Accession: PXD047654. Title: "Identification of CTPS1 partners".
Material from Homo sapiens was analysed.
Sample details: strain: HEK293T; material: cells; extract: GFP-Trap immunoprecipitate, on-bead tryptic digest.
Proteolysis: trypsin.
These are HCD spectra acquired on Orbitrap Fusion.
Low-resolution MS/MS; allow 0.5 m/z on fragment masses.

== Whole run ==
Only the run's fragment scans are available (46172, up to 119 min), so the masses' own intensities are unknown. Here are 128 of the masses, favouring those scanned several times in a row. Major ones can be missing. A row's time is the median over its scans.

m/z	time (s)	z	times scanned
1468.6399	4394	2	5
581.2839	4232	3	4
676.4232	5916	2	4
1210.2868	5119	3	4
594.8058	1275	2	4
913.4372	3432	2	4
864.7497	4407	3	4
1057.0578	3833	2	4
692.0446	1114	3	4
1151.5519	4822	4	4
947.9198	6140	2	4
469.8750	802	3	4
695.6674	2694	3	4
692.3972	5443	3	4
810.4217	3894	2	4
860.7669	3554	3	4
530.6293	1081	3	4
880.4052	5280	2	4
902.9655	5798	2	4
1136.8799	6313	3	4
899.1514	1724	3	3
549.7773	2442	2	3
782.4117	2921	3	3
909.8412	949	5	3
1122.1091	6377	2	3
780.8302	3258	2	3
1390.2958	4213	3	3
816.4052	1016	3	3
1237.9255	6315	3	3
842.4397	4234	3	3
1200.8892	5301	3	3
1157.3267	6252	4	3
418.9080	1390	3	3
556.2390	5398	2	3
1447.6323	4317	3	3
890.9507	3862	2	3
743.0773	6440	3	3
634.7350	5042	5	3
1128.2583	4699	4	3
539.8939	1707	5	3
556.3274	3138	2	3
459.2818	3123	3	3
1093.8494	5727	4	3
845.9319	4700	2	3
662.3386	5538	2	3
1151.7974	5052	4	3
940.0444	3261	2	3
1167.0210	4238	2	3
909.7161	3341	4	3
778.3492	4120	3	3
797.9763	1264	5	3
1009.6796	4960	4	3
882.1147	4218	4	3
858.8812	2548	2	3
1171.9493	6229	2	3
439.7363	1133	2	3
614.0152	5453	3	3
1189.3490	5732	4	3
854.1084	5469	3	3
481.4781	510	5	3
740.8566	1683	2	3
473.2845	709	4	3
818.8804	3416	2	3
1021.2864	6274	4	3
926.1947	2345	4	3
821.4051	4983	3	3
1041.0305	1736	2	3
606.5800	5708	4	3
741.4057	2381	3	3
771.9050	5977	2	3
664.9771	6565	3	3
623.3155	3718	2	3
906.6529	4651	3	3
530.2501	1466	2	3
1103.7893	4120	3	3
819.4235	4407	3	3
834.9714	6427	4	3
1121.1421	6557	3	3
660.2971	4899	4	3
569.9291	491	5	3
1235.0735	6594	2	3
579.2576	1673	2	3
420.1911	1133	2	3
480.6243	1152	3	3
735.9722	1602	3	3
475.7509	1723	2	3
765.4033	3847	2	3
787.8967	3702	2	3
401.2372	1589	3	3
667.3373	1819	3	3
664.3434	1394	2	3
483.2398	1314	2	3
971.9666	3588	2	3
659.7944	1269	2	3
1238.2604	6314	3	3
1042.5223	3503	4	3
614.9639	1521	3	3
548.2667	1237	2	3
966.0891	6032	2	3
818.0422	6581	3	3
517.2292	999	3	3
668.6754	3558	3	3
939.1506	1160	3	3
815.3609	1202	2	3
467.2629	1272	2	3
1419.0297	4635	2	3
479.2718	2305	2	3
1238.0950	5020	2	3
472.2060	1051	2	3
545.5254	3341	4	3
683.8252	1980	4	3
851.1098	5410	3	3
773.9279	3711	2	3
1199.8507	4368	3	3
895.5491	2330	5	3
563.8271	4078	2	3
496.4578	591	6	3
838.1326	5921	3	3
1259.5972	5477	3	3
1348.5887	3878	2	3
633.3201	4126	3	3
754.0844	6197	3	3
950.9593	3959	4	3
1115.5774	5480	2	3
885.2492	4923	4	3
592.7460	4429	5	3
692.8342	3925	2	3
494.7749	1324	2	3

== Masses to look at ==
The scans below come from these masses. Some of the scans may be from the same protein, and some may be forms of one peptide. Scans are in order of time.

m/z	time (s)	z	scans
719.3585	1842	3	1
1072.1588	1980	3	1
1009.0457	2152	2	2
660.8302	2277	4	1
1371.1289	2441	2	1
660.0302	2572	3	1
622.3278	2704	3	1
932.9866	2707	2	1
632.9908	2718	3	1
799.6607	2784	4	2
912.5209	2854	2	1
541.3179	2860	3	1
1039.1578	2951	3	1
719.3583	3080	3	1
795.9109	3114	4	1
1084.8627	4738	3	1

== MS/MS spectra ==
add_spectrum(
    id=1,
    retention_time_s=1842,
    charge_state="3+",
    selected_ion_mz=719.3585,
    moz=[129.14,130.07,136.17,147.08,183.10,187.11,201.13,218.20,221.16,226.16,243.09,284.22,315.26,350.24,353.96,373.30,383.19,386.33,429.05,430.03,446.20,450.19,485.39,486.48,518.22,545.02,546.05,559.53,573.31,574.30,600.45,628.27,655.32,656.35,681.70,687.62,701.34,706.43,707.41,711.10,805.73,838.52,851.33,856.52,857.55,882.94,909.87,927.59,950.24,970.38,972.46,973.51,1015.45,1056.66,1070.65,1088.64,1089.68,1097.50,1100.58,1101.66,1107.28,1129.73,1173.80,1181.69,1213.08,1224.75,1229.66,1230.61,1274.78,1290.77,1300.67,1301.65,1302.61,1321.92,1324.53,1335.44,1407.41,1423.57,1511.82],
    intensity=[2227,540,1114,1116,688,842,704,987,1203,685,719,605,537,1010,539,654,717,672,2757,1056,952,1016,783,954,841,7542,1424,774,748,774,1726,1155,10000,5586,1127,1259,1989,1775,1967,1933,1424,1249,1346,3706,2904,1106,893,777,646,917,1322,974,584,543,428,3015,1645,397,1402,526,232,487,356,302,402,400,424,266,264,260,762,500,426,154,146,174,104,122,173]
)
Peptide call: KGWLDQEDQEAPLQKGDAK, probability 99%
Annotation: [(856.52, "y8"), (429.05, "y8^2+ or b7^2+"), (129.14, "y1-H2O"), (600.45, "b5"), (1100.58, "b9"), (972.46, "b8"), (838.52, "y8-H2O"), (628.27, "y6-H2O"), (147.08, "y1"), (218.20, "y2"), (973.51, "b8 M+1"), (970.38, "b17^2+"), (518.22, "y5"), (485.39, "b4"), (927.59, "y9"), (1300.67, "b11"), (201.13, "y2-NH3"), (373.30, "y4-NH3"), (1056.66, "y10"), (315.26, "y3-H2O"), (1101.66, "b9 M+1"), (1301.65, "b11 M+1"), (1229.66, "b10"), (1230.61, "b10 M+1")]

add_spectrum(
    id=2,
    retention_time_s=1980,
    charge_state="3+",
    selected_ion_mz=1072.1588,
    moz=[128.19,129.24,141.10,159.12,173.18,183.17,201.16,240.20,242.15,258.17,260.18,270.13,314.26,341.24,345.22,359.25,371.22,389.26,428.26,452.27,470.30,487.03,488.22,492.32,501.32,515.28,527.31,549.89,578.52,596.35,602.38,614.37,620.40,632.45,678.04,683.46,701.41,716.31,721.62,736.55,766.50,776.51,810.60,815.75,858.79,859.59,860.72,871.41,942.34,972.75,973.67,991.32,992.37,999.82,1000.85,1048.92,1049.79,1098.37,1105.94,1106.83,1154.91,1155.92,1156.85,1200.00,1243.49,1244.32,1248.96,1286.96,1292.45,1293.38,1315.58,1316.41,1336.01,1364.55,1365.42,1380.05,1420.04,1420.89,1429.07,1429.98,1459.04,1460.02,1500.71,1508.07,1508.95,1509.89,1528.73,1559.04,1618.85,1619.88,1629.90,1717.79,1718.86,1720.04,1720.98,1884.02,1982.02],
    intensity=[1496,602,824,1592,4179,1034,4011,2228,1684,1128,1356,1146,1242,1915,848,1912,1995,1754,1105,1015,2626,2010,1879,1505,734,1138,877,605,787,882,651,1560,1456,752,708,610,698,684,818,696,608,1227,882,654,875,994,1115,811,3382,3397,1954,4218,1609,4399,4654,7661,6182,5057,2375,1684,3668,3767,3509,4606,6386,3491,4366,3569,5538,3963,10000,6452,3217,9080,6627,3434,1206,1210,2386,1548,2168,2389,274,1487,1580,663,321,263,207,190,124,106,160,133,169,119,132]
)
Peptide call: VTGTEGSSSTLVDYTSTSSTGGS[Phospho]PVRKSEEK, probability 85%
Annotation: [(1364.55, "y26^2+"), (1048.92, "y19^2+ or y20-H3PO4^2+"), (1292.45, "y24^2+"), (1098.37, "y20^2+"), (1000.85, "b21-H2O^2+"), (1248.96, "y23^2+ or b26-H3PO4^2+"), (991.32, "y18^2+"), (173.18, "a2"), (201.16, "b2"), (1154.91, "y21^2+"), (1286.96, "y25-H3PO4^2+"), (972.75, "y8"), (1336.01, "y25^2+"), (470.30, "b5-H2O"), (1429.07, "y27^2+"), (1105.94, "y21-H3PO4^2+"), (240.20, "b3-H2O"), (1459.04, "y29-H3PO4^2+"), (487.03, "y8^2+"), (973.67, "y8 M+1"), (341.24, "b4-H2O"), (359.25, "b4"), (614.37, "b7-H2O"), (492.32, "y4"), (1508.07, "y29^2+"), (620.40, "y5"), (776.51, "y6"), (258.17, "b3"), (860.72, "y17-H3PO4^2+"), (183.17, "b2-H2O"), (527.31, "b6-H2O"), (858.79, "y16^2+"), (721.62, "y13^2+"), (578.52, "y11-H3PO4^2+"), (632.45, "b7"), (678.04, "y12^2+"), (701.41, "b8-H2O"), (716.31, "y14-H3PO4^2+"), (815.75, "y15^2+"), (602.38, "y5-H2O"), (766.50, "y15-H3PO4^2+"), (549.89, "y10-H3PO4^2+"), (1528.73, "y14"), (1618.85, "y16-H3PO4"), (1619.88, "y16-H3PO4 M+1"), (1629.90, "y15")]

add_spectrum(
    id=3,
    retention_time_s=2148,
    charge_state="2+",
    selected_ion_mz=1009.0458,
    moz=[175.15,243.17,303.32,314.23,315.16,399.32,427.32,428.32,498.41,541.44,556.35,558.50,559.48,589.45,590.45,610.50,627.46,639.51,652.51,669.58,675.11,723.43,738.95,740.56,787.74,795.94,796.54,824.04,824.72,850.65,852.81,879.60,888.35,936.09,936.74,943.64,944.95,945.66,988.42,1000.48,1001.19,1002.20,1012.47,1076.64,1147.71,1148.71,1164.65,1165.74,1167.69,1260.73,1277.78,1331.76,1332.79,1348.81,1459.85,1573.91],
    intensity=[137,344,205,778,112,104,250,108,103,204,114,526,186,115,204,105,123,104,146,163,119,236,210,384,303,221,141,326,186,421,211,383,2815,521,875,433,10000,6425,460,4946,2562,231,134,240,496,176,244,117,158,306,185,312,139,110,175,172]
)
Peptide call: IEAINQAIANEYEVRRK, probability 99%
Annotation: [(1000.48, "parent-H2O^2+"), (888.35, "y15^2+"), (314.23, "b3"), (558.50, "y4"), (936.09, "b16^2+"), (1147.71, "y9-NH3"), (943.64, "y16-H2O^2+"), (850.65, "y6"), (740.56, "b7"), (243.17, "b2"), (1331.76, "y11-NH3"), (1260.73, "y10-NH3"), (427.32, "b4"), (1164.65, "y9"), (1076.64, "y8-NH3"), (723.43, "b7-NH3"), (795.94, "y13^2+"), (852.81, "y14^2+"), (738.95, "y12^2+"), (303.32, "y2"), (559.48, "y4 M+1"), (1148.71, "y9-NH3 M+1"), (1167.69, "b11"), (1332.79, "y11-NH3 M+1"), (1165.74, "y9 M+1")]

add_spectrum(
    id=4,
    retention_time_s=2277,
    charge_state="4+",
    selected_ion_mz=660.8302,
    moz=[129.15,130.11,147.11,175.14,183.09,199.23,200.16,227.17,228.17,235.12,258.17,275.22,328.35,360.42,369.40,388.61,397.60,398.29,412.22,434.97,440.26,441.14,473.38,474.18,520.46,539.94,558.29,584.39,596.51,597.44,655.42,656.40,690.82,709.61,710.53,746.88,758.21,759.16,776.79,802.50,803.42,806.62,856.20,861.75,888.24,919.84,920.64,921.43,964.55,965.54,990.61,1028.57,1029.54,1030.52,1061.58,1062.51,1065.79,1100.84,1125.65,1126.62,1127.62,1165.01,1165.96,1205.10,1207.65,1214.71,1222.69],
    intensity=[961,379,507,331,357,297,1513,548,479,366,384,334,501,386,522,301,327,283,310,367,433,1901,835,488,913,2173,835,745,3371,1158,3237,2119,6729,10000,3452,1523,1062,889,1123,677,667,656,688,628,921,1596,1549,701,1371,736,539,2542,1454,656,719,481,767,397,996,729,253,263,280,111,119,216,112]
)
Peptide call: VPDRGGRPNEIEPPPPEM[Oxidation]PPWQK with an M+1 precursor, probability 50%; or VPDRGGRPN[Deamidated]EIEPPPPEM[Oxidation]PPWQK, probability 25%
Deamidation and a 13C precursor both add about 1 Da.
Annotation (first sequence): [(709.61, "b13^2+"), (596.51, "b11^2+"), (655.42, "y5"), (1028.57, "y8"), (539.94, "b10^2+"), (441.14, "b12^3+"), (919.84, "b17^2+"), (776.79, "y20^3+"), (758.21, "b14^2+"), (1125.65, "y9"), (129.15, "y1-H2O"), (473.38, "b13^3+"), (558.29, "y4"), (1126.62, "y9 M+1"), (1061.58, "b10-NH3"), (802.50, "y6"), (806.62, "b15^2+"), (147.11, "y1"), (328.35, "y5^2+"), (1062.51, "b10-NH3 M+1"), (258.17, "y2-NH3"), (275.22, "y2"), (1222.69, "y10")]

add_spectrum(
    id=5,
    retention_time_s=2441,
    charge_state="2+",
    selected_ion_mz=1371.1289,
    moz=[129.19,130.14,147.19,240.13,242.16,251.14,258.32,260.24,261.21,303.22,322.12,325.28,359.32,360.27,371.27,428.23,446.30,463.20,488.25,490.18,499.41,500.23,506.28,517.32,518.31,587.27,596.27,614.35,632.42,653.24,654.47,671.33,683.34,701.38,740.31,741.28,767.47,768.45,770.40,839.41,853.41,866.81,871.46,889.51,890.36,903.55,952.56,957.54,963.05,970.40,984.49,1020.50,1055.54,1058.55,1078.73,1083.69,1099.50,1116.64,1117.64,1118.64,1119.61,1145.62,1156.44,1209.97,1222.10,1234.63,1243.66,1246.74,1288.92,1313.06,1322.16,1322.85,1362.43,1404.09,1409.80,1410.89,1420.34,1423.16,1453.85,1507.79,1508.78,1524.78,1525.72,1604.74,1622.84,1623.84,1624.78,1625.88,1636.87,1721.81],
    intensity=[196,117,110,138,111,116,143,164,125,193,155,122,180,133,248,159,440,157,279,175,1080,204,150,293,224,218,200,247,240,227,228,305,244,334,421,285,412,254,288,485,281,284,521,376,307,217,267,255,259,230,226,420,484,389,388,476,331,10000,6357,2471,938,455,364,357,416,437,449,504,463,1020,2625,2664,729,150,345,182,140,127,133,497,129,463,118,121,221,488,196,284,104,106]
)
Relative to scan 2, this peptide measures about 473.21 Da lighter. Shared peaks include that scan's b7. Shifted by that mass: scan 2's y5 to 147.19 (y1 here), y6 to 303.22 (y2 here), y8 to 499.41 (y4 here), y14 to 1055.54 (y10 here), y15 to 1156.44 (y11 here).
Peptide call: VTGTEGSSSTLVDYTSTSSTGGS[Phospho]PVRK, probability 65%; or VTGTEGSSSTLVDYTSTS[Phospho]STGGSPVRK, probability 15%; or VTGTEGSSSTLVDYTSTSS[Phospho]TGGSPVRK, probability 10%; or VTGTEGSSSTLVDYTSTSST[Phospho]GGSPVRK, probability 5%
The doubt is over which residue is modified.
Annotation (first sequence): [(499.41, "y4"), (1313.06, "y26-H2O^2+ or y26-NH3^2+"), (1119.61, "b12"), (1246.74, "y13-H3PO4"), (1507.79, "y14"), (1623.84, "y16-H3PO4"), (1055.54, "y10"), (1524.78, "y15-H3PO4"), (1145.62, "y12-H3PO4"), (1243.66, "y12"), (1234.63, "b13"), (1020.50, "b11"), (1222.10, "y25-H3PO4^2+"), (1058.55, "y11-H3PO4"), (1078.73, "y22-H3PO4^2+"), (889.51, "b10-H2O"), (1156.44, "y11"), (1409.80, "y14-H3PO4"), (701.38, "b8-H2O"), (517.32, "a6"), (488.25, "b5"), (963.05, "y19-H3PO4^2+"), (957.54, "y10-H3PO4"), (614.35, "b7-H2O"), (632.42, "b7"), (1622.84, "y15"), (500.23, "y4 M+1"), (1624.78, "y16-H3PO4 M+1"), (129.19, "y1-H2O"), (303.22, "y2"), (1410.89, "y14-H3PO4 M+1"), (1508.78, "y14 M+1"), (1604.74, "y15-H2O"), (1525.72, "y15-H3PO4 M+1"), (147.19, "y1")]

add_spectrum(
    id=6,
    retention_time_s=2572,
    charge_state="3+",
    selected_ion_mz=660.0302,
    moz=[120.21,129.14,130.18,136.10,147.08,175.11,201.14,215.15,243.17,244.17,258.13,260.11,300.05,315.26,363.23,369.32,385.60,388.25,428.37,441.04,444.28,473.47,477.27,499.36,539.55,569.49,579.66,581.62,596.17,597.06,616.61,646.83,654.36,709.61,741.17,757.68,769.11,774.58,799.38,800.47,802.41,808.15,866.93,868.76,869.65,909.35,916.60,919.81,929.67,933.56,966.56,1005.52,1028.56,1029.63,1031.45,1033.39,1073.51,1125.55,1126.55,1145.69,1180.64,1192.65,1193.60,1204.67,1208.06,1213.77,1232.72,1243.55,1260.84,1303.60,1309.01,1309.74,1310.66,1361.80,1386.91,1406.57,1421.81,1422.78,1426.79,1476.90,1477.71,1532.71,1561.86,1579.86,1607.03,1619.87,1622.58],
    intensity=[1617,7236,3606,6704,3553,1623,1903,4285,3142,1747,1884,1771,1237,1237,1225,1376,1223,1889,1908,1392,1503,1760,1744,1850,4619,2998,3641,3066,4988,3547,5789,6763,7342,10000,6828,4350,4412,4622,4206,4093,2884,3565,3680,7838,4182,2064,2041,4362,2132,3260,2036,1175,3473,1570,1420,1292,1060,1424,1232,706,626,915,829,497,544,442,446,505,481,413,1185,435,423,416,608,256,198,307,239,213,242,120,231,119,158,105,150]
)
Peptide call: no confident match

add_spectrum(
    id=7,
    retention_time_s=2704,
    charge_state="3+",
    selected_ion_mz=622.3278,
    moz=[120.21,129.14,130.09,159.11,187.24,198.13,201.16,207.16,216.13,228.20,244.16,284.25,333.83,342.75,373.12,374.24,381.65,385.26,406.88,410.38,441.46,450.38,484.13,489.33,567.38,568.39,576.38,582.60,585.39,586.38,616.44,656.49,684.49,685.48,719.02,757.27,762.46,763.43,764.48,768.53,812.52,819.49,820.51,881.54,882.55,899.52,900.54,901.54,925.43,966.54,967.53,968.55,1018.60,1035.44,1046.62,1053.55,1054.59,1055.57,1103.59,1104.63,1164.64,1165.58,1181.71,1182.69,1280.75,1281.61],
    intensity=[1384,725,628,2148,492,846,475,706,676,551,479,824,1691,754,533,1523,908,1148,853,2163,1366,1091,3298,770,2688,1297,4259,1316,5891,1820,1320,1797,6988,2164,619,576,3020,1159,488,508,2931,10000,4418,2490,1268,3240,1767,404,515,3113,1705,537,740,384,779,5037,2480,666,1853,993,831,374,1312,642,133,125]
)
Peptide call: RLDVTVQSFGWSDRAK, probability 99%
Annotation: [(819.49, "y7"), (684.49, "b6"), (585.39, "b5"), (1053.55, "y9"), (820.51, "y7 M+1"), (576.38, "y5"), (484.13, "y8^2+"), (899.52, "b8"), (966.54, "y8"), (762.46, "y6"), (812.52, "b7"), (567.38, "b5-H2O"), (881.54, "b8-H2O"), (1054.59, "y9 M+1"), (685.48, "b6 M+1"), (410.38, "y7^2+"), (159.11, "W immonium"), (1103.59, "b10"), (586.38, "b5 M+1"), (656.49, "a6"), (900.54, "b8 M+1"), (967.53, "y8 M+1"), (374.24, "y3"), (120.21, "F immonium"), (441.46, "b8-H2O^2+"), (616.44, "parent-H2O^3+"), (1181.71, "y10"), (882.55, "b8-H2O M+1"), (763.43, "y6 M+1"), (385.26, "b3"), (450.38, "b8^2+"), (1104.63, "b10 M+1"), (381.65, "y6^2+"), (406.88, "b7^2+"), (1164.64, "y10-NH3"), (1046.62, "b9"), (489.33, "y4"), (342.75, "b6^2+"), (1182.69, "y10 M+1"), (201.16, "y2-NH3"), (1165.58, "y10-NH3 M+1"), (1280.75, "y11"), (1281.61, "y11 M+1")]

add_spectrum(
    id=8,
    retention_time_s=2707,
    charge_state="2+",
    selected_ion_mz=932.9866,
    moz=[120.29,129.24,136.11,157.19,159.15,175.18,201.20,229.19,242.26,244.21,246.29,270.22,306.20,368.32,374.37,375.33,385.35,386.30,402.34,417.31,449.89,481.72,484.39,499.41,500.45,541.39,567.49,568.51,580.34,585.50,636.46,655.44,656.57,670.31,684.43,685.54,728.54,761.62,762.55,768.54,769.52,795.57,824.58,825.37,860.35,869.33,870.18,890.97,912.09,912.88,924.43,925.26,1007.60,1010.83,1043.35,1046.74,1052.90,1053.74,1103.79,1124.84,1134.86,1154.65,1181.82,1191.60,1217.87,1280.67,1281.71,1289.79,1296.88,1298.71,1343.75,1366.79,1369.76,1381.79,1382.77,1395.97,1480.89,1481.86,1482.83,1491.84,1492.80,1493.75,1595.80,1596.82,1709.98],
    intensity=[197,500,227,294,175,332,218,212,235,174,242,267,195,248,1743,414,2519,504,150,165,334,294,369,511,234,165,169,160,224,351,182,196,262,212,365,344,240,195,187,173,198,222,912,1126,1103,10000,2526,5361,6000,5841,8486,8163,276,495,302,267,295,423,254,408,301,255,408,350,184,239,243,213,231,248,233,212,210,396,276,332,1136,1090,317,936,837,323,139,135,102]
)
The same neutral mass as scan 7, at another charge and at about the same time. Shared peaks include that scan's b6, b9, b10, y3, y6, y9, y10 and y11.
Peptide call: RLDVTVQSFGWSDRAK, probability 99%
Annotation: [(924.43, "parent-H2O^2+"), (385.35, "b3"), (374.37, "y3"), (1480.89, "y13"), (860.35, "b15^2+"), (1481.86, "y13 M+1"), (1491.84, "b13"), (824.58, "b14^2+"), (1492.80, "b13 M+1"), (386.30, "b3 M+1"), (1053.74, "y9"), (375.33, "y3 M+1"), (1181.82, "y10"), (1381.79, "y12"), (484.39, "b4"), (684.43, "b6"), (585.50, "b5"), (1382.77, "y12 M+1"), (270.22, "b2"), (1046.74, "b9"), (656.57, "a6"), (1103.79, "b10"), (368.32, "b3-NH3"), (1280.67, "y11"), (242.26, "a2"), (795.57, "b7-NH3"), (201.20, "y2-NH3"), (1289.79, "b11"), (120.29, "F immonium"), (762.55, "y6"), (159.15, "W immonium")]

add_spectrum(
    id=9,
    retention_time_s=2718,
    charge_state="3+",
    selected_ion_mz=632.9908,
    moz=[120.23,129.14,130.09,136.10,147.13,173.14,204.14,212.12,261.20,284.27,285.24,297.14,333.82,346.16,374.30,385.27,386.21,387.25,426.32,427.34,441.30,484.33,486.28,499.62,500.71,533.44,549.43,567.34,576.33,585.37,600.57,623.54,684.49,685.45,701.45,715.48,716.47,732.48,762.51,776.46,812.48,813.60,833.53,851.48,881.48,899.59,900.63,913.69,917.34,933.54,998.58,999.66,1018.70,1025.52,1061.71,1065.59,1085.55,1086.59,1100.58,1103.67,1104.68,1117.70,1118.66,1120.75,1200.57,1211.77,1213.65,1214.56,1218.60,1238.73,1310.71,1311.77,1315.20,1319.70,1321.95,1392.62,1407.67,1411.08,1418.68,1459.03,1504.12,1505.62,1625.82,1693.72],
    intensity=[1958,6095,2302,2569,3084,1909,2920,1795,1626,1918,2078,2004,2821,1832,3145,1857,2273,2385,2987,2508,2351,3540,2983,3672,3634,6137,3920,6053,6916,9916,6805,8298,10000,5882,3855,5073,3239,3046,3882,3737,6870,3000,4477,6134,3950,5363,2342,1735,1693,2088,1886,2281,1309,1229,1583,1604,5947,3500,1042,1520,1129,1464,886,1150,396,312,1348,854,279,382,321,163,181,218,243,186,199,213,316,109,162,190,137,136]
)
Compared with scan 7, this peptide measures about 31.99 Da heavier. Recurring here: that scan's b3, b5, b6, b7, b8, b10, y3 and y5. Shifted by that mass, divided by the ion's charge: that scan's y7 to 851.48, y7^2+ to 426.32, y8 to 998.58, y9 to 1085.55, y10 to 1213.65.
Peptide call: RLDVTVQSFGW[Dioxidation]SDRAK, probability 85%
Annotation: [(684.49, "b6"), (585.37, "b5"), (576.33, "y5"), (812.48, "b7"), (851.48, "y7"), (129.14, "a1 or y1-H2O"), (567.34, "b5-H2O"), (1085.55, "y9"), (685.45, "b6 M+1"), (899.59, "b8"), (762.51, "b13^2+"), (776.46, "y6-H2O"), (499.62, "y8^2+"), (484.33, "b4"), (1086.59, "y9 M+1"), (374.30, "y3"), (147.13, "y1"), (813.60, "b7 M+1"), (426.32, "y7^2+"), (333.82, "y8^3+ or b6-H2O^2+"), (441.30, "b8-H2O^2+"), (900.63, "b8 M+1"), (120.23, "F immonium"), (998.58, "y8"), (385.27, "b3"), (1103.67, "b10"), (1213.65, "y10"), (1104.68, "b10 M+1"), (1214.56, "y10 M+1")]

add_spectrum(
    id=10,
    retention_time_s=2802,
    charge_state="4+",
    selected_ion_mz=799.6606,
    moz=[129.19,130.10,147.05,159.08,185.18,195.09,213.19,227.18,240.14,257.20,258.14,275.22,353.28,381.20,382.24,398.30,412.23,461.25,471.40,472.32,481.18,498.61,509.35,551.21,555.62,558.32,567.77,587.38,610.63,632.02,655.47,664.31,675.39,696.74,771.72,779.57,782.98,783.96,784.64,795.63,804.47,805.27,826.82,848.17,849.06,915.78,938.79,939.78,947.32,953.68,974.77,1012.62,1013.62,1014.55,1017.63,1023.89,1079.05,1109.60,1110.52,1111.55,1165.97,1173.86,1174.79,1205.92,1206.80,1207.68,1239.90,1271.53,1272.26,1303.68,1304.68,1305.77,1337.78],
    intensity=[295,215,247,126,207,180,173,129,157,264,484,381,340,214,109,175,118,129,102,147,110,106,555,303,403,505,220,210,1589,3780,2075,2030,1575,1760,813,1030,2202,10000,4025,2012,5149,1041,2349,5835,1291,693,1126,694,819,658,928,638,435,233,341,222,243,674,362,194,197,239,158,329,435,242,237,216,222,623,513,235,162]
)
Peptide call: VLM[Oxidation]GRVPDRGGRPNEIEPPPPEMPPWQK, probability 99%
Annotation: [(848.17, "b23^3+"), (804.47, "b22^3+"), (632.02, "b17^3+"), (655.47, "y5"), (664.31, "b18^3+"), (795.63, "parent-H2O^4+"), (696.74, "b19^3+"), (974.77, "b26^3+"), (947.32, "b17^2+"), (771.72, "y20^3+"), (1109.60, "y9"), (1303.68, "y11"), (1304.68, "y11 M+1"), (558.32, "y4"), (258.14, "y2-NH3"), (1206.80, "y10"), (275.22, "y2"), (1110.52, "y9 M+1"), (129.19, "y1-H2O"), (257.20, "y2-H2O"), (147.05, "y1"), (1207.68, "y10 M+1"), (1271.53, "b23^2+"), (185.18, "a2")]

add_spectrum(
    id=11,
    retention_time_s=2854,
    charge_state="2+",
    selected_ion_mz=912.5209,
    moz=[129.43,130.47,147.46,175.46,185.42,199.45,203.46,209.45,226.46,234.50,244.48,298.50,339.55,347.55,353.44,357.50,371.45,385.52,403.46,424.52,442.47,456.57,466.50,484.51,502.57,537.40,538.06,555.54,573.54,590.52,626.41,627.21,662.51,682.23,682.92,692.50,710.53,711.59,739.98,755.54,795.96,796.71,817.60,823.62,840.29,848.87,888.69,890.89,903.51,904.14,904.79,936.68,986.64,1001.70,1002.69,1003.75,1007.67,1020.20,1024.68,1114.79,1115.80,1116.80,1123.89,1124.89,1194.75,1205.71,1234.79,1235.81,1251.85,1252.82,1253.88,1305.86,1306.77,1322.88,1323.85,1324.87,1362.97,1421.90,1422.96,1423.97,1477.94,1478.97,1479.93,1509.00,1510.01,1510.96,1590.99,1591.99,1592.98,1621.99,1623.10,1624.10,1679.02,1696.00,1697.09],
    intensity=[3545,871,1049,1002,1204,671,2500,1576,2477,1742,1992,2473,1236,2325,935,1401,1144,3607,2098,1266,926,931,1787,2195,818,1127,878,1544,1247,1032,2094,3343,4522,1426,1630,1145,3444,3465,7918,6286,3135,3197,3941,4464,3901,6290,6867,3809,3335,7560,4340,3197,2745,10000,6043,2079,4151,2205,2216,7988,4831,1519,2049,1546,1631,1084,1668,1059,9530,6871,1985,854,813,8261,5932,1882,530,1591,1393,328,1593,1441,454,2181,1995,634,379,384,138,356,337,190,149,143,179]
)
Peptide call: TTISVAHLLAARQDLSK, probability 99%
Annotation: [(1001.70, "y9"), (1251.85, "y11"), (1322.88, "y12"), (1114.79, "y10"), (1252.82, "y11 M+1"), (888.69, "y8"), (1002.69, "y9 M+1"), (1323.85, "y12 M+1"), (1115.80, "y10 M+1"), (823.62, "b8"), (1007.67, "b10"), (817.60, "y7"), (711.59, "y13^2+"), (710.53, "b7"), (903.51, "parent-H2O^2+"), (936.68, "b9"), (484.51, "b5-H2O"), (1509.00, "y14"), (403.46, "b4 or b8-H2O^2+"), (626.41, "y11^2+"), (1510.01, "y14 M+1"), (1234.79, "b12 or y11-NH3"), (1477.94, "b14"), (1421.90, "y13"), (555.54, "b6-H2O"), (1478.97, "b14 M+1"), (682.23, "b13^2+"), (1422.96, "y13 M+1"), (573.54, "b6"), (692.50, "b7-H2O"), (590.52, "y5"), (1305.86, "y12-NH3"), (1306.77, "y12-NH3 M+1"), (1362.97, "b13"), (1591.99, "b15 M+1"), (1590.99, "b15"), (1621.99, "y15"), (1623.10, "y15 M+1")]

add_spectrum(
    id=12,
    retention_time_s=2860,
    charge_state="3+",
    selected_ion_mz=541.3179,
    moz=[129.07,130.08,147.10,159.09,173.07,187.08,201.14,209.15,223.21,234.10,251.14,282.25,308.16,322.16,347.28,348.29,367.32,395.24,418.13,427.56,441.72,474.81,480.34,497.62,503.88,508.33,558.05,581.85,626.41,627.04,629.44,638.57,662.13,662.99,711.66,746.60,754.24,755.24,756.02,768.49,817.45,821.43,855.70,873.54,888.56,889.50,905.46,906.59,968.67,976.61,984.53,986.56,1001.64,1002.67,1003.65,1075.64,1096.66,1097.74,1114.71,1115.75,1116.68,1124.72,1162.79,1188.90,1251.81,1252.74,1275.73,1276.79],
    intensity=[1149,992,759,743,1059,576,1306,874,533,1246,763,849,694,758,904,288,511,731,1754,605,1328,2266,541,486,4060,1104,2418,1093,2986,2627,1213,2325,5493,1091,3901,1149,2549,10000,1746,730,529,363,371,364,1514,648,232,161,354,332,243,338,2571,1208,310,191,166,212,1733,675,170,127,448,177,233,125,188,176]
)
Against scan 11, the neutral mass is about 202.10 Da lighter. The peaks in common include that scan's y7, y8, y9, y10, y11, y11^2+ and y13^2+. Shifted by that mass: that scan's b7 to 508.33 (b5 here), b14 to 1275.73 (b12 here).
Peptide call: ISVAHLLAARQDLSK, probability 99%
Annotation: [(755.24, "y14^2+"), (662.13, "y12^2+"), (503.88, "y14^3+"), (711.66, "y13^2+"), (626.41, "y11^2+"), (1001.64, "y9"), (558.05, "y10^2+"), (638.57, "b12^2+"), (474.81, "y13^3+"), (418.13, "y11^3+"), (1114.71, "y10"), (888.56, "y8"), (441.72, "y12^3+"), (201.14, "b2"), (234.10, "y2"), (629.44, "b12-H2O^2+"), (1002.67, "y9 M+1"), (746.60, "y6 or y14-NH3^2+"), (129.07, "y1-H2O"), (508.33, "b5"), (347.28, "y3"), (282.25, "b3-H2O"), (147.10, "y1"), (1115.75, "y10 M+1"), (889.50, "y8 M+1"), (480.34, "a5"), (817.45, "y7"), (1251.81, "y11"), (1097.74, "y10-NH3"), (1275.73, "b12"), (1276.79, "b12 M+1"), (1252.74, "y11 M+1")]

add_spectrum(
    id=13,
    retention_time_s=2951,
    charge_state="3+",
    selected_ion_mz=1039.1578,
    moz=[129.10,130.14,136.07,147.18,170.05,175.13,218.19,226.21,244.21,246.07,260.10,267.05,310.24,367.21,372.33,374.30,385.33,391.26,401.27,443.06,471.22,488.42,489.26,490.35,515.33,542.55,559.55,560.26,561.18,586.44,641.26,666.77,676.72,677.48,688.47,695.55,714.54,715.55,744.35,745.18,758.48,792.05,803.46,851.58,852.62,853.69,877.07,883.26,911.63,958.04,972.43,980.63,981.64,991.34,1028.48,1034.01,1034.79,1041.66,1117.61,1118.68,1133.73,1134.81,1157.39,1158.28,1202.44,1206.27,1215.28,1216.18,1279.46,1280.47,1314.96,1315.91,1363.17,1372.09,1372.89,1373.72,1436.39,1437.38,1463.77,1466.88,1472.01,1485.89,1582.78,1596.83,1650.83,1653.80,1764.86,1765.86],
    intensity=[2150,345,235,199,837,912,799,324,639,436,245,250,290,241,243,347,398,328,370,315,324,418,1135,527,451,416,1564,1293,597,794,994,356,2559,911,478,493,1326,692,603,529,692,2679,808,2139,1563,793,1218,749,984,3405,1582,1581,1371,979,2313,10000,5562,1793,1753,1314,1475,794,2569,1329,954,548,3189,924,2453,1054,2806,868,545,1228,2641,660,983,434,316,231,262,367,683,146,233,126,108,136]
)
Peptide call: no peptide assigned

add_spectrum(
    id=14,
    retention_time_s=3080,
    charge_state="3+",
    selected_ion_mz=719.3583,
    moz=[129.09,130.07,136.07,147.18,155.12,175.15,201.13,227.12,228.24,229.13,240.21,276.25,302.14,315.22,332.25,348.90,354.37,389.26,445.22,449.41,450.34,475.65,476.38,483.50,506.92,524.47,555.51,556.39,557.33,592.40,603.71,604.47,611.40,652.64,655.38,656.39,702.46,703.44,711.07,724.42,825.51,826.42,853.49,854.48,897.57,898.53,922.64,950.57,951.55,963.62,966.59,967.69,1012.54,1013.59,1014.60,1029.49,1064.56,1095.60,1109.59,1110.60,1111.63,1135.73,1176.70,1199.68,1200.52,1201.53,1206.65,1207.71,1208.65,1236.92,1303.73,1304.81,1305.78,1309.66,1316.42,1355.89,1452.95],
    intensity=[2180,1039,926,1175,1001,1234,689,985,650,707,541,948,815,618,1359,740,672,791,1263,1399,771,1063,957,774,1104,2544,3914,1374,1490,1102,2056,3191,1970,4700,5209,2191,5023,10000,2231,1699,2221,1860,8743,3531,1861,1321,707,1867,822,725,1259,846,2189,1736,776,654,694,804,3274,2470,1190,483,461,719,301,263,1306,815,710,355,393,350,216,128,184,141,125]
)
Relative to scan 10, the neutral mass is about 1039.56 Da lighter. Recurring here: that scan's y1, y5, y9, y10 and y11.
Peptide call: GGRPNEIEPPPPEMPPWQK, probability 99%
Annotation: [(853.49, "b8"), (655.38, "y5"), (652.64, "y11^2+"), (555.51, "y9^2+"), (854.48, "b8 M+1"), (1109.59, "y9"), (524.47, "b10^2+"), (1110.60, "y9 M+1"), (825.51, "a8"), (656.39, "y5 M+1"), (1012.54, "y8"), (129.09, "y1-H2O or y2-H2O^2+"), (603.71, "y10^2+"), (611.40, "b6"), (950.57, "b9"), (1013.59, "y8 M+1"), (724.42, "b7"), (1206.65, "y10"), (147.18, "y1"), (506.92, "y8^2+"), (475.65, "b9^2+"), (136.07, "b3^2+"), (951.55, "b9 M+1"), (1207.71, "y10 M+1"), (1029.49, "b10-H2O"), (1303.73, "y11"), (1304.81, "y11 M+1")]

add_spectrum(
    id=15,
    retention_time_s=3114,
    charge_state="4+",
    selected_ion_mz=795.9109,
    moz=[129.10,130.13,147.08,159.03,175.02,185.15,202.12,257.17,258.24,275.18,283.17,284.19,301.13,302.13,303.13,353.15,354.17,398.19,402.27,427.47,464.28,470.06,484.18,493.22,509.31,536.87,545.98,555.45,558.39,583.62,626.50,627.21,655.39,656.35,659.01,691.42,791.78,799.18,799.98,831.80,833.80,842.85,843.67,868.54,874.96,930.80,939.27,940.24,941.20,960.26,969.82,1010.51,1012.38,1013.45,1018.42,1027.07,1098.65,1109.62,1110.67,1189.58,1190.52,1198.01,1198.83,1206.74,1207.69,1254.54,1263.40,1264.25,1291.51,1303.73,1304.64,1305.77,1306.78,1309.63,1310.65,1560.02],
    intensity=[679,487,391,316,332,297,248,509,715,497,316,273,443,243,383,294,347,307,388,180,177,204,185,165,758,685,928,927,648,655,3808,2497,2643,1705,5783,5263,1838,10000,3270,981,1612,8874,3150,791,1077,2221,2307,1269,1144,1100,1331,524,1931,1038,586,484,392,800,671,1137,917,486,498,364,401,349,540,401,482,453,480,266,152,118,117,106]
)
Peptide call: VLMGRVPDRGGRPNEIEPPPPEMPPWQK with an M+1 precursor, probability 35%; or VLMGRVPDRGGRPN[Deamidated]EIEPPPPEMPPWQK, probability 25%; or VLMGRVPDR[Deamidated]GGRPNEIEPPPPEMPPWQK, probability 15%; or VLMGRVPDRGGR[Deamidated]PNEIEPPPPEMPPWQK, probability 10%
Annotation (first sequence): [(799.18, "b22^3+"), (659.01, "b18^3+"), (691.42, "b19^3+"), (626.50, "b17^3+"), (655.39, "y5"), (939.27, "b17^2+"), (1012.38, "y8"), (1189.58, "y10-NH3"), (874.96, "b24^3+ or b16^2+"), (1013.45, "y8 M+1"), (545.98, "b15^3+"), (555.45, "y9^2+"), (1190.52, "y10-NH3 M+1"), (1109.62, "y9"), (868.54, "b8"), (129.10, "y1-H2O"), (1110.67, "y9 M+1"), (558.39, "y4"), (1263.40, "b23^2+"), (257.17, "y2-H2O"), (275.18, "y2"), (1027.07, "b19-H2O^2+"), (147.08, "y1"), (1206.74, "y10"), (159.03, "W immonium"), (185.15, "a2")]

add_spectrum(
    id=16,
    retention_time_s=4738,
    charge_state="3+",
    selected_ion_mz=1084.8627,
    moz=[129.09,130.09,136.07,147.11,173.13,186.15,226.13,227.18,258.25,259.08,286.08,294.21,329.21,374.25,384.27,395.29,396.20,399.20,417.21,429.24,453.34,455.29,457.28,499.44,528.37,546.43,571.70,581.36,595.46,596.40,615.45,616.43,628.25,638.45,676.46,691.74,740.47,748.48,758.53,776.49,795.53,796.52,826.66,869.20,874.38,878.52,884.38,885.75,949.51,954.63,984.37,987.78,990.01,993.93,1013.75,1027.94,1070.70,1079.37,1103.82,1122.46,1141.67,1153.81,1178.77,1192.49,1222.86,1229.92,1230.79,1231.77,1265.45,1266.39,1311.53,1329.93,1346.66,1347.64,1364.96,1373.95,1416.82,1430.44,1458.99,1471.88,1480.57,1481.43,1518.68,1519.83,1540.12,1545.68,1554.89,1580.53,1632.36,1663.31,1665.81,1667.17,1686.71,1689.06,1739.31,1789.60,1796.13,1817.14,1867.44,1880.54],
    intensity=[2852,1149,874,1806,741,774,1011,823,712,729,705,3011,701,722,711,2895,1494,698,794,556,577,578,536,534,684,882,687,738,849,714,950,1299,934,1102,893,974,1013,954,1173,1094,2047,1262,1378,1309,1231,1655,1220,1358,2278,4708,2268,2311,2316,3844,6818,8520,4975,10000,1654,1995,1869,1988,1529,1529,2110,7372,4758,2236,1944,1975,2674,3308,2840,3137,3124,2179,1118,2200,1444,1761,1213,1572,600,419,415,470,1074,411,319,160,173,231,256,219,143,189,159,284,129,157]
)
Peptide call: TDSLFVLPSRDDATPVRDEPMDAESITFK, probability 99%
Annotation: [(1229.92, "b22^2+"), (993.93, "b18^2+"), (1329.93, "b24^2+"), (294.21, "y2"), (395.29, "y3"), (129.09, "y1-H2O"), (1346.66, "b12"), (795.53, "y7"), (1265.45, "b23^2+"), (147.11, "y1"), (826.66, "y22^3+"), (616.43, "b11^2+"), (796.52, "y7 M+1"), (1480.57, "b27^2+"), (758.53, "b7-H2O"), (776.49, "b7"), (748.48, "a7"), (546.43, "b5-H2O"), (595.46, "y5"), (417.21, "b4"), (286.08, "b3-H2O"), (399.20, "b4-H2O")]

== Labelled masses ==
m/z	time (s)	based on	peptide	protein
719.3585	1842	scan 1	KGWLDQEDQEAPLQKGDAK	MAP7D3
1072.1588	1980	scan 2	VTGTEGSSSTLVDYTSTSSTGGS[Phospho]PVRKSEEK	RBBP6
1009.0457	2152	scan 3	IEAINQAIANEYEVRRK	FAM98A
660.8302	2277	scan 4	VPDRGGRPNEIEPPPPEM[Oxidation]PPWQK with an M+1 precursor (uncertain)	FAM98A (or a close relative), if the peptide is right
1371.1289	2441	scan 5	VTGTEGSSSTLVDYTSTSSTGGS[Phospho]PVRK (site uncertain)	RBBP6
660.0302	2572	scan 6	not assigned	-
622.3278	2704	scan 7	RLDVTVQSFGWSDRAK	FAM98A (or a close relative)
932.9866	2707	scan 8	RLDVTVQSFGWSDRAK	FAM98A (or a close relative)
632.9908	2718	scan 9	RLDVTVQSFGW[Dioxidation]SDRAK	FAM98A (or a close relative)
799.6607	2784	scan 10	VLM[Oxidation]GRVPDRGGRPNEIEPPPPEMPPWQK	FAM98A (or a close relative)
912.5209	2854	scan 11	TTISVAHLLAARQDLSK	FAM98A
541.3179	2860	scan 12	ISVAHLLAARQDLSK	FAM98A
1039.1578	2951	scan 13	not assigned	-
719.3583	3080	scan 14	GGRPNEIEPPPPEMPPWQK	FAM98A (or a close relative)
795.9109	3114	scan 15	VLMGRVPDRGGRPNEIEPPPPEMPPWQK with an M+1 precursor (modification uncertain)	FAM98A (or a close relative)
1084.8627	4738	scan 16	TDSLFVLPSRDDATPVRDEPMDAESITFK	RBBP6

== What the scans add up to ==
- Scans 2, 5 and 16: 3 peptides of E3 ubiquitin-protein ligase RBBP6 (RBBP6, Q7Z6E9). These scans cover residues 971-999 and 1255-1285 of its 1792 residues.
- Scans 3, 7, 8, 9, 10, 11, 12, 14 and 15: 6 peptides of Protein FAM98A (FAM98A, Q8NCA5). These scans cover residues 204-220, 225-240, 261-277 and 297-324 of its 518 residues. 3 of the peptides could also come from a close relative. Scan 4 may belong here too.